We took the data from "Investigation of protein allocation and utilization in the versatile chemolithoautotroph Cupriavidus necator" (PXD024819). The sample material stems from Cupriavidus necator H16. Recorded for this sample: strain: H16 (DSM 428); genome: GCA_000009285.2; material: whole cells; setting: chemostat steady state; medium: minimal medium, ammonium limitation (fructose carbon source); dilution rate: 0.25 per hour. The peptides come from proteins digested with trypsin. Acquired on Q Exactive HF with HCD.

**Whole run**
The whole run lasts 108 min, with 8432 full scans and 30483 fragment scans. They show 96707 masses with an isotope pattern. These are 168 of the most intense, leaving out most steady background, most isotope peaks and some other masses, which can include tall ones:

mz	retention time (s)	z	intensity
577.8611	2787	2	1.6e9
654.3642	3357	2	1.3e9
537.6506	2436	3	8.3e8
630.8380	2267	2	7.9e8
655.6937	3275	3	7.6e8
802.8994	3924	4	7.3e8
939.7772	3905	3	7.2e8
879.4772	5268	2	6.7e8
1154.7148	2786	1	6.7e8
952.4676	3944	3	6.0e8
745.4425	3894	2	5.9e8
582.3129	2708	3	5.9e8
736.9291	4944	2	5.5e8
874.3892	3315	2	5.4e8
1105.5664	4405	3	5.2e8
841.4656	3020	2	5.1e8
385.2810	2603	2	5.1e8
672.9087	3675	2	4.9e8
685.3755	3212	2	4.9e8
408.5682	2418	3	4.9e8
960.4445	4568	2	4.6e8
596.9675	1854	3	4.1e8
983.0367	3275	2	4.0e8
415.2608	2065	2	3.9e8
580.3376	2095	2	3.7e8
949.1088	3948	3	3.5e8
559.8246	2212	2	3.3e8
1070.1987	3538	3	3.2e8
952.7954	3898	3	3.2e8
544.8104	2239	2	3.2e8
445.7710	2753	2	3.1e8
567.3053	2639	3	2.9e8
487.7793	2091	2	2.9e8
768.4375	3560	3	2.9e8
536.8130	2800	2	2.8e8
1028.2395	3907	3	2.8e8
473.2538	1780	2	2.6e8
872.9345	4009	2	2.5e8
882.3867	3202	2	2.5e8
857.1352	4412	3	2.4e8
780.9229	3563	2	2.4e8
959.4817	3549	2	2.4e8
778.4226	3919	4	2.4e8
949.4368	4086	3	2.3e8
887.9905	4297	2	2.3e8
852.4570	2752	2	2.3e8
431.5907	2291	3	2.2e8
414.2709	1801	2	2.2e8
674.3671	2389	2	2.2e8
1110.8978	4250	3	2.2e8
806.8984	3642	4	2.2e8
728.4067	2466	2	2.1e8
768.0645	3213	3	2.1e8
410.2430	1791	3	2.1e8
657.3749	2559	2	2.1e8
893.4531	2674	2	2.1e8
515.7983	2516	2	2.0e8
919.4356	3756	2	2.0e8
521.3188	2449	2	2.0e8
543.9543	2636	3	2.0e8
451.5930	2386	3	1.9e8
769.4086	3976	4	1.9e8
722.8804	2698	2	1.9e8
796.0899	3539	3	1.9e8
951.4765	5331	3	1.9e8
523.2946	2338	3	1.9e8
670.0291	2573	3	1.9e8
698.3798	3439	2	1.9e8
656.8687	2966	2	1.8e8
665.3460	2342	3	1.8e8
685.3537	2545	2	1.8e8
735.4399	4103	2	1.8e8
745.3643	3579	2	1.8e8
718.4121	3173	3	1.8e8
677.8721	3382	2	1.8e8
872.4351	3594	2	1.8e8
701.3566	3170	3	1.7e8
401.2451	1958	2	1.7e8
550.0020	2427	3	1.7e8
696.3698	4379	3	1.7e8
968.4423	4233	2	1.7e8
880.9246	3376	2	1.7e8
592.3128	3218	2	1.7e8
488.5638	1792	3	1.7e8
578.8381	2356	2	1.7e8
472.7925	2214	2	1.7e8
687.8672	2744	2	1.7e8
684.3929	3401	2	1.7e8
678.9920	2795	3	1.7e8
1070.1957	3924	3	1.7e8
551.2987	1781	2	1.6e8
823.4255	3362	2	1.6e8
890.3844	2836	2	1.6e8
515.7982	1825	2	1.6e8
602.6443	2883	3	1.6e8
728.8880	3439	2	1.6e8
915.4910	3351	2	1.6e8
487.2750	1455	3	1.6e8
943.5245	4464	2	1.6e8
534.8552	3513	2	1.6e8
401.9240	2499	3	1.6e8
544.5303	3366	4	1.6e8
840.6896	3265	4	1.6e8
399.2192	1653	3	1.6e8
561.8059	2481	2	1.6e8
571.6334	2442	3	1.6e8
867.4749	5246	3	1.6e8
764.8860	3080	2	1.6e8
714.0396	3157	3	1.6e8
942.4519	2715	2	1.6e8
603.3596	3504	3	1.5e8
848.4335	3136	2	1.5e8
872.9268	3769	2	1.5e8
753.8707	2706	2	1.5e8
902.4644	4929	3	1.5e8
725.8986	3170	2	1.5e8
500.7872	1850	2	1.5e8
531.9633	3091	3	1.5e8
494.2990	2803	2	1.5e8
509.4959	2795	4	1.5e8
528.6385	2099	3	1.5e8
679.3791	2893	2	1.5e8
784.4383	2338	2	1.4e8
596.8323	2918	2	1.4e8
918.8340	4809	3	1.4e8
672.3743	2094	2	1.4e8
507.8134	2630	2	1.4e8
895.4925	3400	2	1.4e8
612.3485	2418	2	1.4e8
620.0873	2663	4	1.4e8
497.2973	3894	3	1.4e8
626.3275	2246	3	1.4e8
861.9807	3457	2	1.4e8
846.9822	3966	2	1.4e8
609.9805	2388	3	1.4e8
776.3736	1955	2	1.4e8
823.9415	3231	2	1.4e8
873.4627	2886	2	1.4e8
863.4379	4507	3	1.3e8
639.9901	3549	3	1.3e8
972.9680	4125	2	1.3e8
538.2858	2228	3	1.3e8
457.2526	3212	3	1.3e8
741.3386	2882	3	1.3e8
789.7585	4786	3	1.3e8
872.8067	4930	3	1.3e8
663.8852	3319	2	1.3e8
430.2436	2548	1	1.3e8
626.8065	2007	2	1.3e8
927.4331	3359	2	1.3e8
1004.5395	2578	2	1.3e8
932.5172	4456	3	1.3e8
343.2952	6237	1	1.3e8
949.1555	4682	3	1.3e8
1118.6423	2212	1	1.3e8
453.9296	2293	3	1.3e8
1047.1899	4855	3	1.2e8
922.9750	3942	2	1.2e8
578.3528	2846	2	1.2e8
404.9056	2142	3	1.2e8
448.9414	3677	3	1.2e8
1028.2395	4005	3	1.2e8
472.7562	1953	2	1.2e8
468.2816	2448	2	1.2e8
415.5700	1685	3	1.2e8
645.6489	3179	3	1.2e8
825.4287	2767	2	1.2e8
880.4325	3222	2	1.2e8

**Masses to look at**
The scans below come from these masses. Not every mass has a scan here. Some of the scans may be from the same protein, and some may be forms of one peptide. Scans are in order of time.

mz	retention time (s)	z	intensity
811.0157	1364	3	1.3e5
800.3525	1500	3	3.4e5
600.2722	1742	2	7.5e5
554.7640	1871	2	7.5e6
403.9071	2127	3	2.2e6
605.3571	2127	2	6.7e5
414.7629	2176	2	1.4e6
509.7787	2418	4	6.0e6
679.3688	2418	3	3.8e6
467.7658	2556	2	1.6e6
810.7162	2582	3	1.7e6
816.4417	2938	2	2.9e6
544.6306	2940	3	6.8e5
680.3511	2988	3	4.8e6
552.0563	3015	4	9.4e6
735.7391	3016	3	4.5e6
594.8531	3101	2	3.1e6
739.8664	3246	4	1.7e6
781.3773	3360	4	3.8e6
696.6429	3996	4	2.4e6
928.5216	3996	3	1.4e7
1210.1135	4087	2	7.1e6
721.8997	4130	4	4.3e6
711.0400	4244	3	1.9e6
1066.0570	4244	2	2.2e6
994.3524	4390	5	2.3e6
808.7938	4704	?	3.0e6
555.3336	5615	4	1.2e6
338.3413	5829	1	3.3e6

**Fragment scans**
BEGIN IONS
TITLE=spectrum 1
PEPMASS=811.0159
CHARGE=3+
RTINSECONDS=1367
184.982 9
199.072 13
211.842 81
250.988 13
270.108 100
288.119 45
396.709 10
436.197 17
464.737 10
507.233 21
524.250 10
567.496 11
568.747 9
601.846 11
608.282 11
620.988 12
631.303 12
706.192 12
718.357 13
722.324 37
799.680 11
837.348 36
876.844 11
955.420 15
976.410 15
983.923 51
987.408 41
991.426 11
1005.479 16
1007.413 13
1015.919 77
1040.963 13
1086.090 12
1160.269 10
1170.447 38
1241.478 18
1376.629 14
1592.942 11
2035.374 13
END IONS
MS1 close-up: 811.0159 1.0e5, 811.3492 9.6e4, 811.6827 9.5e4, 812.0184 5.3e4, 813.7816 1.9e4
Labelled peaks:
b3-H2O: 270.108
b3: 288.119
y3: 436.197
y4: 507.233
y5: 608.282
b13++: 631.303
y6: 722.324
y7: 837.348
y18-CH4SO++: 983.923
y17++: 987.408
y8-CH4SO: 991.426
b10: 1005.479
y18-NH3++: 1007.413
y18++: 1015.919
y9: 1170.447
y10: 1241.478
b14: 1376.629
Candidate peptides:
1) ASELGPQHGQGQADW[+31.9898]DNTANM[+15.9949]R | 90%

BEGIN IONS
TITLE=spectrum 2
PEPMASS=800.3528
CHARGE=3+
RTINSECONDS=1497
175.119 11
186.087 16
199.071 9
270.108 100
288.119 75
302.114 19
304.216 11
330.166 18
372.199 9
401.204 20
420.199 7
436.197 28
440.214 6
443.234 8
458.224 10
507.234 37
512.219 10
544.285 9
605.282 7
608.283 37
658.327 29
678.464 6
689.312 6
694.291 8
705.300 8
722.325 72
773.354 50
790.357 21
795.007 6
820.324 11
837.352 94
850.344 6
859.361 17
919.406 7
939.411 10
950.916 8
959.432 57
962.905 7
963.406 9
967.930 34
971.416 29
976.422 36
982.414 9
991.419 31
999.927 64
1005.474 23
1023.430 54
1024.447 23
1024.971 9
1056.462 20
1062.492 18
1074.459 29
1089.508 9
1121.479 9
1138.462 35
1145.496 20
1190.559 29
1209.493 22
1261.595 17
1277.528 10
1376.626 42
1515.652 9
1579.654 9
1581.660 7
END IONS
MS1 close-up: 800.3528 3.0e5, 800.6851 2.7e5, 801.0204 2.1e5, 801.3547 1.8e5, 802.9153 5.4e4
Against scan 1, the neutral mass is about 31.99 Da lighter. Recurring here: scan 1's b3, b10, b14, y3, y4, y5, y6 and y7. Shifted by that mass, divided by the ion's charge: that scan's y9 to 1138.462, y10 to 1209.493, y17++ to 971.416, y18++ to 999.927.
Labelled peaks:
y1: 175.119
internal GQ: 186.087
b3-H2O: 270.108
b3: 288.119
internal DW: 302.114
internal SEL: 330.166
y3-CH4SO: 372.199
b4: 401.204
internal GPQH: 420.199
y3: 436.197
b5-H2O: 440.214
y4-CH4SO: 443.234
b5: 458.224
y4: 507.234
y8++: 512.219
y5-CH4SO: 544.285
internal PQHGQG: 605.282
y5: 608.283
y6-CH4SO: 658.327
y6-NH3: 705.300
y6: 722.325
y7-CH4SO: 773.354
y7-NH3: 820.324
y7: 837.352
y15-NH3++: 850.344
y17-CH4SO++: 939.411
y8-CH4SO: 959.432
y17-NH3++: 962.905
y17-NH3++ iso1: 963.406
y18-CH4SO++: 967.930
y17++: 971.416
y18-NH3++: 991.419
y18++: 999.927
b10: 1005.474
y8: 1023.430
y19++: 1056.462
b11: 1062.492
y9-CH4SO: 1074.459
y9: 1138.462
y10-CH4SO: 1145.496
b12: 1190.559
y10: 1209.493
b13: 1261.595
b14: 1376.626
y14-CH4SO: 1515.652
y14: 1579.654
Candidate peptides:
1) ASELGPQHGQGQADWDNTANM[+15.9949]R | 99%

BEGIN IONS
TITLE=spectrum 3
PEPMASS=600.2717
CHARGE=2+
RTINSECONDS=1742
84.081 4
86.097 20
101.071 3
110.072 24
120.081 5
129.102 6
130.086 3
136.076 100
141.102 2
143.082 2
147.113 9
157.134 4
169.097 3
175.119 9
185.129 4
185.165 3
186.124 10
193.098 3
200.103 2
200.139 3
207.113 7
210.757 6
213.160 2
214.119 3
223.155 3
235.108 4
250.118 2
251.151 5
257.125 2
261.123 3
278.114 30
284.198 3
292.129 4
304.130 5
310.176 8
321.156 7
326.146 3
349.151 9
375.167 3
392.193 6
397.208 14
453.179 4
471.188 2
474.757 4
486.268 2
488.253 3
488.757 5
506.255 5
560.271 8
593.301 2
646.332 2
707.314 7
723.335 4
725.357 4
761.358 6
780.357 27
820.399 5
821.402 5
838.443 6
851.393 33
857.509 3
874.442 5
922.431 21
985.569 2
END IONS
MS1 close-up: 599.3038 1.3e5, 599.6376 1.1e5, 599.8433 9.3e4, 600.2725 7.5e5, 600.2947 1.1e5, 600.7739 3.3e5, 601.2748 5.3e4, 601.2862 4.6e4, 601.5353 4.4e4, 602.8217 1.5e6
Labelled peaks:
imm K-NH3: 84.081
y1-H2O: 129.102
y1-NH3: 130.086
imm Y: 136.076
internal AA: 143.082
y1: 147.113
internal AAG: 200.103
internal YA-CO: 207.113
internal YA: 235.108
a3: 250.118
b3: 278.114
internal GYA: 292.129
y2: 310.176
a4: 321.156
b4: 349.151
y3: 397.208
internal GYYS: 471.188
y4: 560.271
y5: 723.335
y6: 780.357
y7: 851.393
y8: 922.431
Candidate peptides:
1) GGYAAGYYSYK | 99%

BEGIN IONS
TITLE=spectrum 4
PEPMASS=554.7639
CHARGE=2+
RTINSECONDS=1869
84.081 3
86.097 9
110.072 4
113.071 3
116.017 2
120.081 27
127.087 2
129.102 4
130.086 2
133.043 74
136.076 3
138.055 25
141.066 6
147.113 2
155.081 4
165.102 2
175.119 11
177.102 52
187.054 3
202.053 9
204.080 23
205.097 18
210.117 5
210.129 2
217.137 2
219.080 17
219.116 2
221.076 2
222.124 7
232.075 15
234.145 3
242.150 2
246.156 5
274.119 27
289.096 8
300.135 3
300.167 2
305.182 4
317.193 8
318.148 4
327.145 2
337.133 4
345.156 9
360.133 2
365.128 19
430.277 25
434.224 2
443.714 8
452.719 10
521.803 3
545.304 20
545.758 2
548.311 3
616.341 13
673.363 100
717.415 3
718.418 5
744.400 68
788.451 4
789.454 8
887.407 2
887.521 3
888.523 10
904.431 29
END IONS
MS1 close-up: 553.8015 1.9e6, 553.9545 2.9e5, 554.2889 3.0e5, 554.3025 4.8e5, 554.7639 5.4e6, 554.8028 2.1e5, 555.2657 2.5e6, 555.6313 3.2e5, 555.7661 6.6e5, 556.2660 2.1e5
Labelled peaks:
imm L/I: 86.097
imm F: 120.081
imm C(cam): 133.043
y1: 175.119
a2: 177.102
internal C[+57.0215]A-CO: 204.080
b2: 205.097
internal C[+57.0215]A: 232.075
y2: 246.156
internal C[+57.0215]AG: 289.096
y3-NH3: 300.167
y3: 317.193
a3: 337.133
internal C[+57.0215]AGA: 360.133
b3: 365.128
y4: 430.277
y9-H2O++: 443.714
y9++: 452.719
y5: 545.304
precursor-H2O++: 545.758
y6: 616.341
y7: 673.363
y8: 744.400
y9-NH3: 887.407
y9: 904.431
Candidate peptides:
1) GFC[+57.0215]AGADLAAR | 99%
Probably co-isolated: AM[+15.9949]VAAVLEASK (2+), giving y1 147.113, b2 219.080, y2 234.145, y3 305.182, b3 318.148, y4 434.224, y7 717.415, y8 788.451, y9 887.521

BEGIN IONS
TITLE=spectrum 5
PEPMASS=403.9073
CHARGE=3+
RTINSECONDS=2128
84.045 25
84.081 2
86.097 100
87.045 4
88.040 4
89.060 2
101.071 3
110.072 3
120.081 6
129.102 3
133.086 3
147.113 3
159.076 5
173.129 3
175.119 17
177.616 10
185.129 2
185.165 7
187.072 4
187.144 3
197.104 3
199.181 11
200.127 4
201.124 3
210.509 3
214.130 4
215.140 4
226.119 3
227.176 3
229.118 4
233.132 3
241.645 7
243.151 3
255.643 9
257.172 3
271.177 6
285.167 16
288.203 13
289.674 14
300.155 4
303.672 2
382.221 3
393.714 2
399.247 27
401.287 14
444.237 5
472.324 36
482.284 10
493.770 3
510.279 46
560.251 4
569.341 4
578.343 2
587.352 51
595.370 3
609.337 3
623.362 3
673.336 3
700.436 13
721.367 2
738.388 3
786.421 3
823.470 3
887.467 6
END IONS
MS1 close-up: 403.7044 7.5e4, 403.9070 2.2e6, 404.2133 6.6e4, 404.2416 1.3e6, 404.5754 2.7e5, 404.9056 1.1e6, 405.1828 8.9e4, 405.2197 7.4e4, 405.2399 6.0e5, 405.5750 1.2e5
Labelled peaks:
imm Q-NH3: 84.045
imm L/I: 86.097
imm D: 88.040
imm Q: 101.071
internal DA-CO: 159.076
y1: 175.119
internal AL: 185.129
internal DA: 187.072
b2-NH3: 197.104
internal ID-CO: 201.124
b2: 214.130
internal PQ: 226.119
internal ID: 229.118
b5++: 255.643
a3: 257.172
y2-NH3: 271.177
b3: 285.167
y2: 288.203
internal IDA: 300.155
b6-NH3++: 303.672
b4: 382.221
y3: 401.287
y4: 472.324
a5: 482.284
b5: 510.279
y5-H2O: 569.341
y5: 587.352
a6: 595.370
b6: 623.362
y6: 700.436
b7-NH3: 721.367
b7: 738.388
Candidate peptides:
1) GRAPQIDALLR | 99%
Probably co-isolated: ILVTLLHEM[+15.9949]K (3+), giving y1 147.113, b2 227.176, y4 560.251, y5 673.336, y6 786.421, y7 887.467

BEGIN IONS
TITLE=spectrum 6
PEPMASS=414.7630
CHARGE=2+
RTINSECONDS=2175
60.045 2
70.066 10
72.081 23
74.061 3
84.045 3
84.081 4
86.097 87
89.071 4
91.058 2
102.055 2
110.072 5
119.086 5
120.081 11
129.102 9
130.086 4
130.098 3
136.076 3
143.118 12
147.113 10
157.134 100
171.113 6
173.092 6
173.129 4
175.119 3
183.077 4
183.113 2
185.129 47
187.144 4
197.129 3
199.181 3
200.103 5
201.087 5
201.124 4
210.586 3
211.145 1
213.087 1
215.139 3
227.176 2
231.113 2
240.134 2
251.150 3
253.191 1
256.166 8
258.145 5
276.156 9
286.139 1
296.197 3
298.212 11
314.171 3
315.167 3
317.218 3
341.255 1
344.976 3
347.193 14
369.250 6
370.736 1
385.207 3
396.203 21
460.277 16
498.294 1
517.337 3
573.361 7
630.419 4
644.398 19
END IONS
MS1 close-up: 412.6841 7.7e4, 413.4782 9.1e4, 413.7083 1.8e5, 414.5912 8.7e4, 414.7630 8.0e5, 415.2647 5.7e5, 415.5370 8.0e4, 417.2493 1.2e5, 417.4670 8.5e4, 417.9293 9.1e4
Labelled peaks:
imm E-H2O: 84.045
imm K-NH3: 84.081
imm L/I: 86.097
imm E: 102.055
y1-H2O: 129.102
y1-NH3: 130.086
y1: 147.113
a2: 157.134
internal AE-CO: 173.092
internal AE-H2O: 183.077
b2: 185.129
internal IL-CO: 199.181
internal AE: 201.087
internal IL: 227.176
b3: 256.166
y2-H2O: 258.145
y2: 276.156
internal LAI: 298.212
internal LAE: 314.171
a4: 341.255
y3: 347.193
b4: 369.250
y4: 460.277
y5: 573.361
y6: 644.398
Candidate peptides:
1) ALAILAEK | 99%

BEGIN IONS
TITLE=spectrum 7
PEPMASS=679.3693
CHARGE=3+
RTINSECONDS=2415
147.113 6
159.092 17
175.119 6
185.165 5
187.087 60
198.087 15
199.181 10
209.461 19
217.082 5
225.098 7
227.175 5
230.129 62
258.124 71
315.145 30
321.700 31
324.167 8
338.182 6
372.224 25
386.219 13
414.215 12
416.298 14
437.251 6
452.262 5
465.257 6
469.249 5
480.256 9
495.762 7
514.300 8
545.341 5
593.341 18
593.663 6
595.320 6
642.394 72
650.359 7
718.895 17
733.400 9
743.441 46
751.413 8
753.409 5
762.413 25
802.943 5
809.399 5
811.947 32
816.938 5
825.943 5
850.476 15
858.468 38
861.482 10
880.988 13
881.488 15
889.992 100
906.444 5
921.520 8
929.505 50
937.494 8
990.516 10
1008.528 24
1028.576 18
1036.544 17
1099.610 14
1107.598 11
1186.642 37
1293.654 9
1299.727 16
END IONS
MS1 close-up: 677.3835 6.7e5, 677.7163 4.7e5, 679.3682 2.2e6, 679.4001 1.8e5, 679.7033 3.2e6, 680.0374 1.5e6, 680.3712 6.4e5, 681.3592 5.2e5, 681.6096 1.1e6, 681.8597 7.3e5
Labelled peaks:
y1: 147.113
imm W: 159.092
internal DT: 217.082
internal SH: 225.098
a2: 230.129
b2: 258.124
b3: 315.145
y5++: 321.700
internal VSH: 324.167
internal SHL: 338.182
y6++: 372.224
a4: 386.219
b4: 414.215
y3: 416.298
internal VSHL: 437.251
y8++: 465.257
b9++: 469.249
b10-H2O++: 495.762
y4: 545.341
y17+++: 593.663
y5: 642.394
y13++: 718.895
y6: 743.441
y14-H2O++: 753.409
y14++: 762.413
y15-H2O++: 802.943
y15++: 811.947
y7: 858.468
y16++: 861.482
y17-H2O++: 880.988
y17-H2O++ iso1: 881.488
y17++: 889.992
y8: 929.505
b9: 937.494
b10-H2O: 990.516
b10: 1008.528
y9: 1028.576
y10: 1099.610
b11: 1107.598
y11: 1186.642
b13: 1293.654
y12: 1299.727
Candidate peptides:
1) AWGVVSHLSAVADTPELRK | 99%

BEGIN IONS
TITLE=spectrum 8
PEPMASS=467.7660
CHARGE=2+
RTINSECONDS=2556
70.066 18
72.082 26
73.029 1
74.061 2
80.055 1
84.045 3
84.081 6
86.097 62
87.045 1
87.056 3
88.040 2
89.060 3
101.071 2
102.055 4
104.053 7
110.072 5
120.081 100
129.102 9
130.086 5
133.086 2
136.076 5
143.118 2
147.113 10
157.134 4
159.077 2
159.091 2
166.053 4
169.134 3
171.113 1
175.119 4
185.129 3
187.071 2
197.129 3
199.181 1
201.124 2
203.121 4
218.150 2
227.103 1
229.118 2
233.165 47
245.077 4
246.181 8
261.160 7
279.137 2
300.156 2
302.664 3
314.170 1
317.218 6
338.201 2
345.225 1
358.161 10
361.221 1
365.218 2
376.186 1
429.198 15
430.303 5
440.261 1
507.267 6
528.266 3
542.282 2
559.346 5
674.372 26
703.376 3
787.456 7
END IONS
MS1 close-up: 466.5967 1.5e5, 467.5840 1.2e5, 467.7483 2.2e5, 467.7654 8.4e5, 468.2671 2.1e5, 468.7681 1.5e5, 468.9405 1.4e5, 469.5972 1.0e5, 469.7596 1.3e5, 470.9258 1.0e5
Labelled peaks:
imm V: 72.082
imm E-H2O: 84.045
imm K-NH3: 84.081
imm L/I: 86.097
imm D: 88.040
imm E: 102.055
imm F: 120.081
y1-H2O: 129.102
y1-NH3: 130.086
internal AV-CO: 143.118
y1: 147.113
internal LA-CO: 157.134
internal AV: 171.113
internal LA: 185.129
internal LD-CO: 201.124
internal LD: 229.118
a2: 233.165
internal DE: 245.077
y2: 246.181
b2: 261.160
internal ELA: 314.170
y3: 317.218
internal LDE: 358.161
b3: 376.186
internal DELA: 429.198
y4: 430.303
y5: 559.346
y6: 674.372
y7: 787.456
Candidate peptides:
1) FLDELAVK | 99%

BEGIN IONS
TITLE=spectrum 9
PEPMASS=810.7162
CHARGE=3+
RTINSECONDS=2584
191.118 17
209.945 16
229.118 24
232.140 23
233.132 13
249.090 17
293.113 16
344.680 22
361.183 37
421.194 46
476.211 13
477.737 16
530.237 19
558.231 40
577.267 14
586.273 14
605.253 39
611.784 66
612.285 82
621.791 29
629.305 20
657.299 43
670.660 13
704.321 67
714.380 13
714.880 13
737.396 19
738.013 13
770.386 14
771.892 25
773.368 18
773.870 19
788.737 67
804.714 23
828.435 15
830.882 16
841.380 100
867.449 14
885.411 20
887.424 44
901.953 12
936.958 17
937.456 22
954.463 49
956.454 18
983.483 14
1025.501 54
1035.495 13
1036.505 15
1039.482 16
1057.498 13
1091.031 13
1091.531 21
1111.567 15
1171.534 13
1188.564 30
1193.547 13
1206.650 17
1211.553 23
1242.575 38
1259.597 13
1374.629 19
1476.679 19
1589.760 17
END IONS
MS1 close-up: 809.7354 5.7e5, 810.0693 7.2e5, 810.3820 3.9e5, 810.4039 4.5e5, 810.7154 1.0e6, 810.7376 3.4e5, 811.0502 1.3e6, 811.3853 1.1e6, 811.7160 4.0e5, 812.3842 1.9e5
Labelled peaks:
a2: 191.118
internal LD: 229.118
y2: 232.140
y3: 361.183
y7++: 421.194
y4: 476.211
y8++: 477.737
a5: 530.237
b5: 558.231
b11-H2O++: 577.267
b11++: 586.273
y5: 605.253
b12++: 621.791
a6: 629.305
b6: 657.299
y6: 704.321
y20+++: 738.013
b7: 770.386
y14++: 773.368
y14++ iso1: 773.870
precursor-H2O+++: 804.714
y15++: 830.882
y7: 841.380
b8: 885.411
y16++: 887.424
y17++: 936.958
y17++ iso1: 937.456
y8: 954.463
b9: 956.454
y9: 1025.501
b10-H2O: 1039.482
b10: 1057.498
b11: 1171.534
y10: 1188.564
b12: 1242.575
y11: 1259.597
b14: 1476.679
b15: 1589.760
Candidate peptides:
1) AFSDHVLDATNAYALHVEDEGR | 99%

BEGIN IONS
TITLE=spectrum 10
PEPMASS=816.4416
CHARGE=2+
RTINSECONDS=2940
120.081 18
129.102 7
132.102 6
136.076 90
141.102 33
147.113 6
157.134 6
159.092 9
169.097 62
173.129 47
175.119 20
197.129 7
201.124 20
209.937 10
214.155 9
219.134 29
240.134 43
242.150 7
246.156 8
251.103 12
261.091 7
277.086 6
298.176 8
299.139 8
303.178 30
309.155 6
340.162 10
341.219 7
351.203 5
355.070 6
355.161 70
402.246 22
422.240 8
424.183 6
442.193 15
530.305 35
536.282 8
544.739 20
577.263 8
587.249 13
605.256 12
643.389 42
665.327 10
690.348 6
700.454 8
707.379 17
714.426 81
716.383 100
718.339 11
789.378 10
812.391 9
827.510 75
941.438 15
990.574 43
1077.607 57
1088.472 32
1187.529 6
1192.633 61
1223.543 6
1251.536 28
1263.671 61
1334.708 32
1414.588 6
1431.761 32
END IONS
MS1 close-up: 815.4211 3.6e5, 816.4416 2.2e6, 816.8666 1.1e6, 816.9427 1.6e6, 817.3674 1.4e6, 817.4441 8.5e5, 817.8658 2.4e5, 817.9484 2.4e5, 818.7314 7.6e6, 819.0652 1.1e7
Labelled peaks:
imm Y: 136.076
internal PA-CO: 141.102
internal PA: 169.097
a2: 173.129
y1: 175.119
b2: 201.124
internal LQ-CO: 214.155
internal PAA: 240.134
internal LQ: 242.150
y2: 246.156
internal SY: 251.103
b3: 298.176
y3: 303.178
internal LQV: 341.219
b4-H2O: 351.203
internal PAAD: 355.161
y4: 402.246
b5-H2O: 422.240
internal PAADS: 442.193
y5: 530.305
internal PAADSY: 605.256
y6: 643.389
y14-H2O++: 707.379
y7: 714.426
y14++: 716.383
y8: 827.510
y9: 990.574
y10: 1077.607
y11: 1192.633
y12: 1263.671
y13: 1334.708
y14: 1431.761
Candidate peptides:
1) SLPAADSYLALQVGAR | 99%

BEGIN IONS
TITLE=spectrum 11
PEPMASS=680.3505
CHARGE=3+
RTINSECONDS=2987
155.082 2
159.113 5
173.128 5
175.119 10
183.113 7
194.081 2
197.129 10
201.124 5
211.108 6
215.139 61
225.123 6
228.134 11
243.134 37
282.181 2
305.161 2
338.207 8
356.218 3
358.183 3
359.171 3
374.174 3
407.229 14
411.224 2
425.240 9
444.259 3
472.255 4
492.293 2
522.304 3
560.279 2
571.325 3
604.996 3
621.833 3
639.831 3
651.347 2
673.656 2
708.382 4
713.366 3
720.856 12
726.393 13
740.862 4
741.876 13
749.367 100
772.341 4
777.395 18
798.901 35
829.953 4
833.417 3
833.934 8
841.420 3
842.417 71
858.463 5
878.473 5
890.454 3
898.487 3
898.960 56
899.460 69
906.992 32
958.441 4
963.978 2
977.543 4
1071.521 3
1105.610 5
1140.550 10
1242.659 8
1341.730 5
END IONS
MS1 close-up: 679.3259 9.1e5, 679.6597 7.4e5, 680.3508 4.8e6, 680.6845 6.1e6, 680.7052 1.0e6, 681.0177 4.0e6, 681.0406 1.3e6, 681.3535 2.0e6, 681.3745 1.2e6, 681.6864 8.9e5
Labelled peaks:
internal LS-CO: 173.128
y1: 175.119
internal LS-H2O: 183.113
internal LS: 201.124
a2: 215.139
b2-H2O: 225.123
b2: 243.134
y2-NH3: 305.161
b3-H2O: 338.207
b3: 356.218
internal GGSR: 358.183
b4-H2O: 425.240
y4: 492.293
y6-H2O: 708.382
y13++: 720.856
y6: 726.393
y14++: 749.367
y15++: 798.901
y16-H2O++: 833.417
y7: 841.420
y16++: 842.417
y17-NH3++: 890.454
y17++: 898.960
y17++ iso1: 899.460
y10: 1140.550
Candidate peptides:
1) EILSVGGSRPAMDSFVAFR | 99%

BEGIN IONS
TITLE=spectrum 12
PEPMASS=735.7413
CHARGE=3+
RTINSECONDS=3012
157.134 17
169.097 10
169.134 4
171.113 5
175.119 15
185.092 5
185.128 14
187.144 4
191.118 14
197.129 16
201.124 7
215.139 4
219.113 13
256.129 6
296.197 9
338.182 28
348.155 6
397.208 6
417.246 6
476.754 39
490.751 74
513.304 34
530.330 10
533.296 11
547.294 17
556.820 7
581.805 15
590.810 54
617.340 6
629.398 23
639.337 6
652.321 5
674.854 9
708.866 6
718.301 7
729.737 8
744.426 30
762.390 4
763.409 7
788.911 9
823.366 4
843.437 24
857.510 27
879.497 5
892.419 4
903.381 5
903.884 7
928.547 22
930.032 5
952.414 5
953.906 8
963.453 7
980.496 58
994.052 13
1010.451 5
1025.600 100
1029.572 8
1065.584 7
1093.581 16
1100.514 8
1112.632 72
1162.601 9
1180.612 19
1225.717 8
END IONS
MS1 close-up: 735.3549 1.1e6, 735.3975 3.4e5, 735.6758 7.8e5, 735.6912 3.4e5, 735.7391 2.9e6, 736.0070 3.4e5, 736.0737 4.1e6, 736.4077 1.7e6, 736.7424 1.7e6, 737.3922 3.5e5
Labelled peaks:
internal AL-CO: 157.134
internal PA: 169.097
y1: 175.119
internal SP: 185.092
internal AL: 185.128
a2: 191.118
internal IS: 201.124
b2: 219.113
internal SPA: 256.129
internal HIS: 338.182
b3: 348.155
internal PALD: 397.208
y3: 417.246
b8++: 490.751
y9++: 513.304
y4: 530.330
b9++: 547.294
y10++: 556.820
b10-H2O++: 581.805
b10++: 590.810
b5: 617.340
y5: 629.398
b11++: 639.337
b12++: 674.854
precursor-H2O+++: 729.737
y6: 744.426
b14++: 788.911
b7: 843.437
y7: 857.510
y8: 928.547
b8: 980.496
y17++: 994.052
y9: 1025.600
y18++: 1029.572
a9: 1065.584
b9: 1093.581
y10: 1112.632
b10-H2O: 1162.601
b10: 1180.612
y11: 1225.717
Candidate peptides:
1) FAEIRPEHISPALDVLLER | 99%

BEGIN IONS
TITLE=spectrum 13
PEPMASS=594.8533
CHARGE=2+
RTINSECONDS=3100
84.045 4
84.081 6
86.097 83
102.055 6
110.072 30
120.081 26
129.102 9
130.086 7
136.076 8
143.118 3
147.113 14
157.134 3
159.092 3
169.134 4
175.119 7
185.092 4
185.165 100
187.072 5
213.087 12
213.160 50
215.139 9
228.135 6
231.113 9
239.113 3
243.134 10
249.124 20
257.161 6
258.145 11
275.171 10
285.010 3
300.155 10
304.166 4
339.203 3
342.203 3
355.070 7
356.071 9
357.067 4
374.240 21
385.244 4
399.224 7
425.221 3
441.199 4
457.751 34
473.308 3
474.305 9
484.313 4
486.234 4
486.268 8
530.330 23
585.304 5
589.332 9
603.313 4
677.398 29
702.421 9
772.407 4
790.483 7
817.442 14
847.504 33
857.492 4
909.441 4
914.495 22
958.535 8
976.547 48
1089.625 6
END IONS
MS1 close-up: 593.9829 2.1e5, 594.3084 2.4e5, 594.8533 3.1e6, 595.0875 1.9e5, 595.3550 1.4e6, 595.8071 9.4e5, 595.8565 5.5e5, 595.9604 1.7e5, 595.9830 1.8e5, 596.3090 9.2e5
Labelled peaks:
imm E-H2O: 84.045
imm K-NH3: 84.081
imm L/I: 86.097
imm E: 102.055
imm F: 120.081
y1-H2O: 129.102
y1-NH3: 130.086
y1: 147.113
a2: 185.165
internal EG: 187.072
b2: 213.160
internal LE-CO: 215.139
internal VQ: 228.135
internal LE: 243.134
y2-H2O: 257.161
y2-NH3: 258.145
y2: 275.171
internal LEG: 300.155
internal FGV: 304.166
y6++: 339.203
b3: 342.203
y3: 374.240
b4: 399.224
y4: 473.308
y5: 530.330
y6: 677.398
y7: 790.483
y8: 847.504
y9-H2O: 958.535
y9: 976.547
y10: 1089.625
Candidate peptides:
1) VLEGLFGVVQK | 99%
Probably co-isolated: EFPDLDVSLR (2+), giving y1 175.119, y4 474.305, y5 589.332, y7 817.442, y8 914.495

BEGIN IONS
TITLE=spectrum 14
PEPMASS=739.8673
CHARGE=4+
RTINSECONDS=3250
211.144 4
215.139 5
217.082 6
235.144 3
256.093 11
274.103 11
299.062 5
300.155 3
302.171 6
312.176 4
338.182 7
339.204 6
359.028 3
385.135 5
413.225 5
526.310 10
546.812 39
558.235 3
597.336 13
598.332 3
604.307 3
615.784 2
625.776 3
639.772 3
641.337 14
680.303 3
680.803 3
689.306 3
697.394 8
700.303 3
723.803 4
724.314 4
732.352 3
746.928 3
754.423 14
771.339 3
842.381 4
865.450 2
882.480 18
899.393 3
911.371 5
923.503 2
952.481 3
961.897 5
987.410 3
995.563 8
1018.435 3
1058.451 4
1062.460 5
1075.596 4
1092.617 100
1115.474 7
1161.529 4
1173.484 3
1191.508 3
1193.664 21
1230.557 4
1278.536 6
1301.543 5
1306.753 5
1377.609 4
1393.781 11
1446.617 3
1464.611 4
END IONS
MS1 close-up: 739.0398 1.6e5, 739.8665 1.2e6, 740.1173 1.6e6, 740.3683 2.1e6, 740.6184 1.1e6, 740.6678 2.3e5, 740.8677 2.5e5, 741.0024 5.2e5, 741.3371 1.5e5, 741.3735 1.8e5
Labelled peaks:
internal PL: 211.144
internal LT: 215.139
internal SE: 217.082
b3-H2O: 256.093
b3: 274.103
internal SLT: 302.171
y2: 312.176
internal PLQ: 339.204
b4-H2O: 385.135
y3: 413.225
y4: 526.310
y9++: 546.812
y10++: 597.336
y5: 641.337
y12++: 697.394
b15-H2O++: 723.803
y13++: 746.928
y6: 754.423
y7-NH3: 865.450
y7: 882.480
y8: 995.563
y9-NH3: 1075.596
y9: 1092.617
b12: 1173.484
y10: 1193.664
b14: 1301.543
y11: 1306.753
y12: 1393.781
b15: 1464.611
Candidate peptides:
1) DASEGTDFHAAAAGYVSLTPLQLDLTHR | 99%

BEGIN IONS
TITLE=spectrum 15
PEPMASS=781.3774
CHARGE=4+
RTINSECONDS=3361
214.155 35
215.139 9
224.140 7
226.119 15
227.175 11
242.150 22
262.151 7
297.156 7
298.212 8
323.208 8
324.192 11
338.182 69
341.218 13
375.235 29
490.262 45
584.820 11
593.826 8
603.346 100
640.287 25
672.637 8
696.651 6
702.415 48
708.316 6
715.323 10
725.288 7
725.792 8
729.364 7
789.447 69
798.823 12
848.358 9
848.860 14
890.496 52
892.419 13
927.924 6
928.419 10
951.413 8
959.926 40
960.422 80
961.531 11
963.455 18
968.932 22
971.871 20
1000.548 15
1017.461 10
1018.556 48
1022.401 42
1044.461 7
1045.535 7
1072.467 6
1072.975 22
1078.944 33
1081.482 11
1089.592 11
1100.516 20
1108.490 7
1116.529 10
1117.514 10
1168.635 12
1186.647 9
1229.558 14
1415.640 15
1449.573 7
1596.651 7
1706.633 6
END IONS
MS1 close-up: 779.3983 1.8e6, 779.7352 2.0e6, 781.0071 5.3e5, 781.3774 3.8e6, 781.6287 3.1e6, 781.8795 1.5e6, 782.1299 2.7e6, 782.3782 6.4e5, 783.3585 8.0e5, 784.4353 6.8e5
Labelled peaks:
a2: 214.155
b2-H2O: 224.140
internal PAG: 226.119
b2: 242.150
y2: 262.151
internal PAGA: 297.156
b3-H2O: 323.208
b3-NH3: 324.192
b3: 341.218
y3: 375.235
y4: 490.262
y12-H2O++: 584.820
y12++: 593.826
y5: 603.346
y6: 702.415
y7: 789.447
y8: 890.496
b16-H2O++: 959.926
b16-NH3++: 960.422
y9: 961.531
b16++: 968.932
y10-H2O: 1000.548
b17++: 1017.461
y10: 1018.556
b18-NH3++: 1044.461
b19-NH3++: 1072.975
b19++: 1081.482
y11: 1089.592
b20-NH3++: 1108.490
y12-H2O: 1168.635
y12: 1186.647
Candidate peptides:
1) QIVFSSFDM[+15.9949]HLHTDFDPAGATSVLDLSR | 90%

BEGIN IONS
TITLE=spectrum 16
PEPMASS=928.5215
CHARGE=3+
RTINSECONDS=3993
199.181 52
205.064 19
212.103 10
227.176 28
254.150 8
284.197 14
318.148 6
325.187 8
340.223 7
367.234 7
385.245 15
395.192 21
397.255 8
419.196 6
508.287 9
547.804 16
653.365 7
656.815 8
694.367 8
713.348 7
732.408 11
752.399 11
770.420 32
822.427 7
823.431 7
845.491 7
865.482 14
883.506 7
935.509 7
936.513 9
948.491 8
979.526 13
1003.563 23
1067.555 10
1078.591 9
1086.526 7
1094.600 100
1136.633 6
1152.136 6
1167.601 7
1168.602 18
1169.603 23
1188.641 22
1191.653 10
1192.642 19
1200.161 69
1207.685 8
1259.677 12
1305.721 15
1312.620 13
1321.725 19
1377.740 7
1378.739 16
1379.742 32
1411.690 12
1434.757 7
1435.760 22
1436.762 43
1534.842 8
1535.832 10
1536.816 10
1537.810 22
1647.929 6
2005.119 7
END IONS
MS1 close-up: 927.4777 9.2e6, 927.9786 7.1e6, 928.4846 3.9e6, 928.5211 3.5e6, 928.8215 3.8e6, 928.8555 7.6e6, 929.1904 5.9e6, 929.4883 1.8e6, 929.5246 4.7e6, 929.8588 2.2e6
Labelled peaks:
a2: 199.181
internal PN: 212.103
b2: 227.176
b3: 284.197
internal NIP: 325.187
b4-H2O: 367.234
b4: 385.245
internal PPAE: 395.192
y3: 397.255
y4-H2O: 508.287
y9++: 547.804
y6: 770.420
y7: 883.506
y9: 1094.600
b11: 1136.633
y21-NH3++: 1191.653
y21++: 1200.161
y10: 1207.685
y11: 1321.725
y13: 1534.842
y14: 1647.929
y17: 2005.119
Candidate peptides:
1) IIGTPPAEPFLLNVNIPNLPFEHIK | 99%

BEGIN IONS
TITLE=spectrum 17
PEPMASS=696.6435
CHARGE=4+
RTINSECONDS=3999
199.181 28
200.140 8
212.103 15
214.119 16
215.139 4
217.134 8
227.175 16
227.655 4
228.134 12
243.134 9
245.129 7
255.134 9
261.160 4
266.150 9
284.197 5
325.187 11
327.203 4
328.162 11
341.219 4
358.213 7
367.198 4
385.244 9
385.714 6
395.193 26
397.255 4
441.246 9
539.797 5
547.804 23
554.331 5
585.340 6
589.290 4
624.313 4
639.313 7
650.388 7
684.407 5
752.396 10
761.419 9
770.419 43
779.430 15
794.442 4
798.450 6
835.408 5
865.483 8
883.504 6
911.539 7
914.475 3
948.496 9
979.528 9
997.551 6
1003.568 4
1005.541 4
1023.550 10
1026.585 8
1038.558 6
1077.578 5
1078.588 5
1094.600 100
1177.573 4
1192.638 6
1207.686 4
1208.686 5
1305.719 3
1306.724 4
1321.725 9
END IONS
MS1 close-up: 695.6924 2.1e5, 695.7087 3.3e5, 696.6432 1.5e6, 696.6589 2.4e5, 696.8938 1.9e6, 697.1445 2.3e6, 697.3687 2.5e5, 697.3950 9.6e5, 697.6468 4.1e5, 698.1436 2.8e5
Same neutral mass as scan 16, in a different charge state and at about the same time. Recurring here: that scan's b4, y3, y6, y7, y9, y9++, y10 and y11.
Labelled peaks:
a2: 199.181
internal LN-CO: 200.140
internal PN: 212.103
internal NV: 214.119
internal PF-CO: 217.134
b2: 227.175
internal LN: 228.134
internal PF: 245.129
internal FL: 261.160
internal PPA: 266.150
b3: 284.197
internal NIP: 325.187
internal LNV: 327.203
internal NVN: 328.162
internal LLN: 341.219
internal PFL: 358.213
internal TPPA: 367.198
b4: 385.244
y6++: 385.714
internal PPAE: 395.193
y3: 397.255
y11+++: 441.246
y9++: 547.804
internal PFLLN: 585.340
internal PFEHI: 624.313
internal PPAEPF: 639.313
b7: 650.388
internal PFLLNV: 684.407
b8-H2O: 761.419
y6: 770.419
b8: 779.430
y7: 883.504
y8-H2O: 979.528
y8: 997.551
b10-H2O: 1005.541
b10: 1023.550
y9-NH3: 1077.578
y9-NH3 iso1: 1078.588
y9: 1094.600
y10: 1207.686
y10 iso1: 1208.686
y11: 1321.725
Candidate peptides:
1) IIGTPPAEPFLLNVNIPNLPFEHIK | 99%

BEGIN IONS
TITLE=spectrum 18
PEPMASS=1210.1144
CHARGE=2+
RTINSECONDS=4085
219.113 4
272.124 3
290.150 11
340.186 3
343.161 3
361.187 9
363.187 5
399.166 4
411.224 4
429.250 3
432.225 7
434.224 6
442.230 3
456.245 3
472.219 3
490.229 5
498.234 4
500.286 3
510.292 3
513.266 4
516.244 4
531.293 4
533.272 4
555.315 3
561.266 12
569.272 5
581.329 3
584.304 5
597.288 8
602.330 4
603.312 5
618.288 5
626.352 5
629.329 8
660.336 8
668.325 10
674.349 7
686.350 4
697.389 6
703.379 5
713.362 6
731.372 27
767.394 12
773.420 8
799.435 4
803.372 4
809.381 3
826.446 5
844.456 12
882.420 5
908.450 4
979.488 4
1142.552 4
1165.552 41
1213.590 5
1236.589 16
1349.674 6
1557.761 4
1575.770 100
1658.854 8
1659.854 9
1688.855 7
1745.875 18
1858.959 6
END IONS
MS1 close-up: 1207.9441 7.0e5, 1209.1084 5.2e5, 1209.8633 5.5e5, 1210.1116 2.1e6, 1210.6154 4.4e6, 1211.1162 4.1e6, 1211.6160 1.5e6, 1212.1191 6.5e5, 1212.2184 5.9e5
Labelled peaks:
b2: 219.113
internal AAE: 272.124
b3: 290.150
internal LPE: 340.186
internal AAAE: 343.161
b4: 361.187
y3: 363.187
internal PWD: 399.166
internal PELA: 411.224
b5: 432.225
y4: 434.224
internal WDVA: 472.219
internal PWDV: 498.234
a6: 533.272
b6: 561.266
internal PWDVA: 569.272
y5: 597.288
y6: 668.325
b7: 674.349
a8: 703.379
b8-H2O: 713.362
b8: 731.372
y7: 767.394
b9-H2O: 826.446
b9: 844.456
y8: 882.420
y10: 1165.552
y11: 1236.589
y12: 1349.674
y14-H2O: 1557.761
y14: 1575.770
y15: 1688.855
y16: 1745.875
y17: 1858.959
Candidate peptides:
1) AFAAAELGLPELAPWDVAYASEK | 99%

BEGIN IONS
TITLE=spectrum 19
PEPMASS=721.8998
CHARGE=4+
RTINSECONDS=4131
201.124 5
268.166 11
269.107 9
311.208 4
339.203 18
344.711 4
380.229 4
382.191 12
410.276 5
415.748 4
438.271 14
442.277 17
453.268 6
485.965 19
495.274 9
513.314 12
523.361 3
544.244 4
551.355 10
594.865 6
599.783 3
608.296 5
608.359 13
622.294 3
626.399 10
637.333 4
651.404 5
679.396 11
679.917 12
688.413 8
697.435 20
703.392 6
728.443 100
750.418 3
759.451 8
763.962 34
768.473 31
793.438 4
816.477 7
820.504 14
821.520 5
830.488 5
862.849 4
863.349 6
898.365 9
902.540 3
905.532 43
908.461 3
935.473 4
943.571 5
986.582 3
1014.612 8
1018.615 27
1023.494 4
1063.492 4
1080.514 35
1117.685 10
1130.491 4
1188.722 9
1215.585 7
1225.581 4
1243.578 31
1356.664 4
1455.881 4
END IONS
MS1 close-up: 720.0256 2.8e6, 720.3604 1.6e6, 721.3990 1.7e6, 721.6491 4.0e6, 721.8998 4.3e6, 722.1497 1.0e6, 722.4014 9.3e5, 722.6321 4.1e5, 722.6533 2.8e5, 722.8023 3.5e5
Labelled peaks:
internal PGL: 268.166
b2: 269.107
internal LAPG: 339.203
b3: 382.191
internal PGLAV: 438.271
y4: 442.277
y9++: 453.268
y15+++: 485.965
b4: 495.274
y5: 513.314
internal PGLAVL: 551.355
y12++: 594.865
b5: 608.359
b11++: 622.294
y6: 626.399
y13++: 651.404
b6: 679.396
y14++: 679.917
y7: 697.435
y15++: 728.443
y16++: 763.962
y8: 768.473
b7: 793.438
y17++: 820.504
y9: 905.532
b8: 908.461
y10: 1018.615
b9: 1023.494
b10-NH3: 1063.492
b10: 1080.514
y11: 1117.685
y12: 1188.722
a11: 1215.585
b11: 1243.578
b12: 1356.664
y15: 1455.881
Candidate peptides:
1) MHILLANDDGYLAPGLAVLHAALAPLGR as its M+2 isotope | 99%

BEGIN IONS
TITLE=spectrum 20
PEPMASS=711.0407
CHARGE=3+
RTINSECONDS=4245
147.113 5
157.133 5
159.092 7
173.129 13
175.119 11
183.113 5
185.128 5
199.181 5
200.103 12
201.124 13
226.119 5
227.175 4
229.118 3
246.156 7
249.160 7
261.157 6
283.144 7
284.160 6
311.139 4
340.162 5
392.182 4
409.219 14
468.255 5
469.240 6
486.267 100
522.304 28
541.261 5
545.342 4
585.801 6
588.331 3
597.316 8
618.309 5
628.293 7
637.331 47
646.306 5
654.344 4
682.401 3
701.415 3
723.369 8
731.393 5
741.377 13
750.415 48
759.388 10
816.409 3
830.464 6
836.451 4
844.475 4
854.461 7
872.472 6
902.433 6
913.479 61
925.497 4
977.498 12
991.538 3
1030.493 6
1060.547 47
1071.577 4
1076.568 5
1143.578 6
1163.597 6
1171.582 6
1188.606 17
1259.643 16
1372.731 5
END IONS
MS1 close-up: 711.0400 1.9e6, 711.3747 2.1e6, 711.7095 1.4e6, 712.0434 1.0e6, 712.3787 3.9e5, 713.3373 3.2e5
Labelled peaks:
internal LA-CO: 157.133
a2: 173.129
y1: 175.119
b2-H2O: 183.113
internal LA: 185.128
internal LL-CO: 199.181
internal AQ: 200.103
b2: 201.124
internal LL: 227.175
internal ID: 229.118
y2: 246.156
internal FY-CO: 283.144
b3-H2O: 284.160
internal FY: 311.139
internal YID: 392.182
y3: 409.219
y4: 522.304
y9-H2O++: 585.801
a7: 618.309
b7-H2O: 628.293
y5: 637.331
b7: 646.306
a8: 731.393
b8-H2O: 741.377
y6: 750.415
b8: 759.388
a9: 844.475
b9-H2O: 854.461
b9: 872.472
y7: 913.479
b10-H2O: 925.497
y8: 1060.547
b11: 1071.577
y9-NH3: 1171.582
y9: 1188.606
y10: 1259.643
y11: 1372.731
Candidate peptides:
1) VTTADGTLLAQFYIDLYAR | 99%

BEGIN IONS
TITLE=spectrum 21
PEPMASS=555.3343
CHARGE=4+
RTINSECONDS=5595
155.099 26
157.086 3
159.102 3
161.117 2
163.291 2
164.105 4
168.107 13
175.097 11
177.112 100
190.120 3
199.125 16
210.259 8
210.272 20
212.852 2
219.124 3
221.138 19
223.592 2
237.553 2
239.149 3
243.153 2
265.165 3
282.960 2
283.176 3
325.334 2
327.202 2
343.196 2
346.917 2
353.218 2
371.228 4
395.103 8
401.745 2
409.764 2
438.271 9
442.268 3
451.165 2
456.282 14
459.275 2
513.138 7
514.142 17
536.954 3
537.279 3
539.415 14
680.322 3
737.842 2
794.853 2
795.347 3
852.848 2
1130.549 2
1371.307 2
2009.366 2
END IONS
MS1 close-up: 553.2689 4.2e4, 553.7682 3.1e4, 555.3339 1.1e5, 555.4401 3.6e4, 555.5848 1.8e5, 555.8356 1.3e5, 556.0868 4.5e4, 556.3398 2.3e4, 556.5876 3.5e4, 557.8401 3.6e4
Labelled peaks: no ion series assigned
Candidate peptides: no peptide assigned

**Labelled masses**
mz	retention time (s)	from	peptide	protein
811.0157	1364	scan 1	ASELGPQHGQGQADW[+31.9898]DNTANM[+15.9949]R	dcp
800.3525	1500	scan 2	ASELGPQHGQGQADWDNTANM[+15.9949]R	dcp
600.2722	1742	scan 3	GGYAAGYYSYK	dcp
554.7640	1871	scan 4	GFC[+57.0215]AGADLAAR	2-(1,2-epoxy-1,2-dihydrophenyl)acetyl-CoA isomerase (Q0K5S0)
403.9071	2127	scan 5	GRAPQIDALLR	dcp
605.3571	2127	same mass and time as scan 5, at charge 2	GRAPQIDALLR	dcp
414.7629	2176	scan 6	ALAILAEK	2-(1,2-epoxy-1,2-dihydrophenyl)acetyl-CoA isomerase (Q0K5S0)
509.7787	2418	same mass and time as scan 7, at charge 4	AWGVVSHLSAVADTPELRK	dcp
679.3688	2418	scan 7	AWGVVSHLSAVADTPELRK	dcp
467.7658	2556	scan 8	FLDELAVK	dcp
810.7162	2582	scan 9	AFSDHVLDATNAYALHVEDEGR	dcp
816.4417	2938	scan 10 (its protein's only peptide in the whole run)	SLPAADSYLALQVGAR	pilI (rests on one peptide)
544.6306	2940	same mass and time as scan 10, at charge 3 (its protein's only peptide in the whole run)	SLPAADSYLALQVGAR	pilI (rests on one peptide)
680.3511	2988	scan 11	EILSVGGSRPAMDSFVAFR	dcp
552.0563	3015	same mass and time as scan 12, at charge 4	FAEIRPEHISPALDVLLER	dcp
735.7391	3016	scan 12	FAEIRPEHISPALDVLLER	dcp
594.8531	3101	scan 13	VLEGLFGVVQK	dcp
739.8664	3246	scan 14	DASEGTDFHAAAAGYVSLTPLQLDLTHR	surE
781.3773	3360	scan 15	QIVFSSFDM[+15.9949]HLHTDFDPAGATSVLDLSR	dcp
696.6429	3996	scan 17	IIGTPPAEPFLLNVNIPNLPFEHIK	surE
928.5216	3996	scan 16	IIGTPPAEPFLLNVNIPNLPFEHIK	surE
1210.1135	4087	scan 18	AFAAAELGLPELAPWDVAYASEK	dcp
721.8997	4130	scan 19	MHILLANDDGYLAPGLAVLHAALAPLGR as its M+2 isotope	surE
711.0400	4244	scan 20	VTTADGTLLAQFYIDLYAR	dcp
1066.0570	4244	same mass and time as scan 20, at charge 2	VTTADGTLLAQFYIDLYAR	dcp
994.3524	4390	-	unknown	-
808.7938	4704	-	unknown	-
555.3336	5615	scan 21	unknown	-
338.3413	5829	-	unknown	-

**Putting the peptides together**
- Scans 1, 2, 3, 5, 7, 8, 9, 11, 12, 13, 15, 18 and 20: 12 peptides of oligopeptidase A (dcp, Q0KBW6). These scans cover residues 20-38, 72-90, 171-192, 249-270, 307-314, 328-350, 372-382, 405-423, 560-587, 614-624 and 659-688 of its 694 residues.
- Scans 4 and 6: 2 peptides of 2-(1,2-epoxy-1,2-dihydrophenyl)acetyl-CoA isomerase (H16_A3593, Q0K5S0). These scans cover residues 59-69 and 159-166 of its 259 residues.
- Scans 14, 16, 17 and 19: 3 peptides of 5'-nucleotidase SurE (surE, Q0K950). These scans cover residues 1-28, 150-174 and 212-239 of its 250 residues.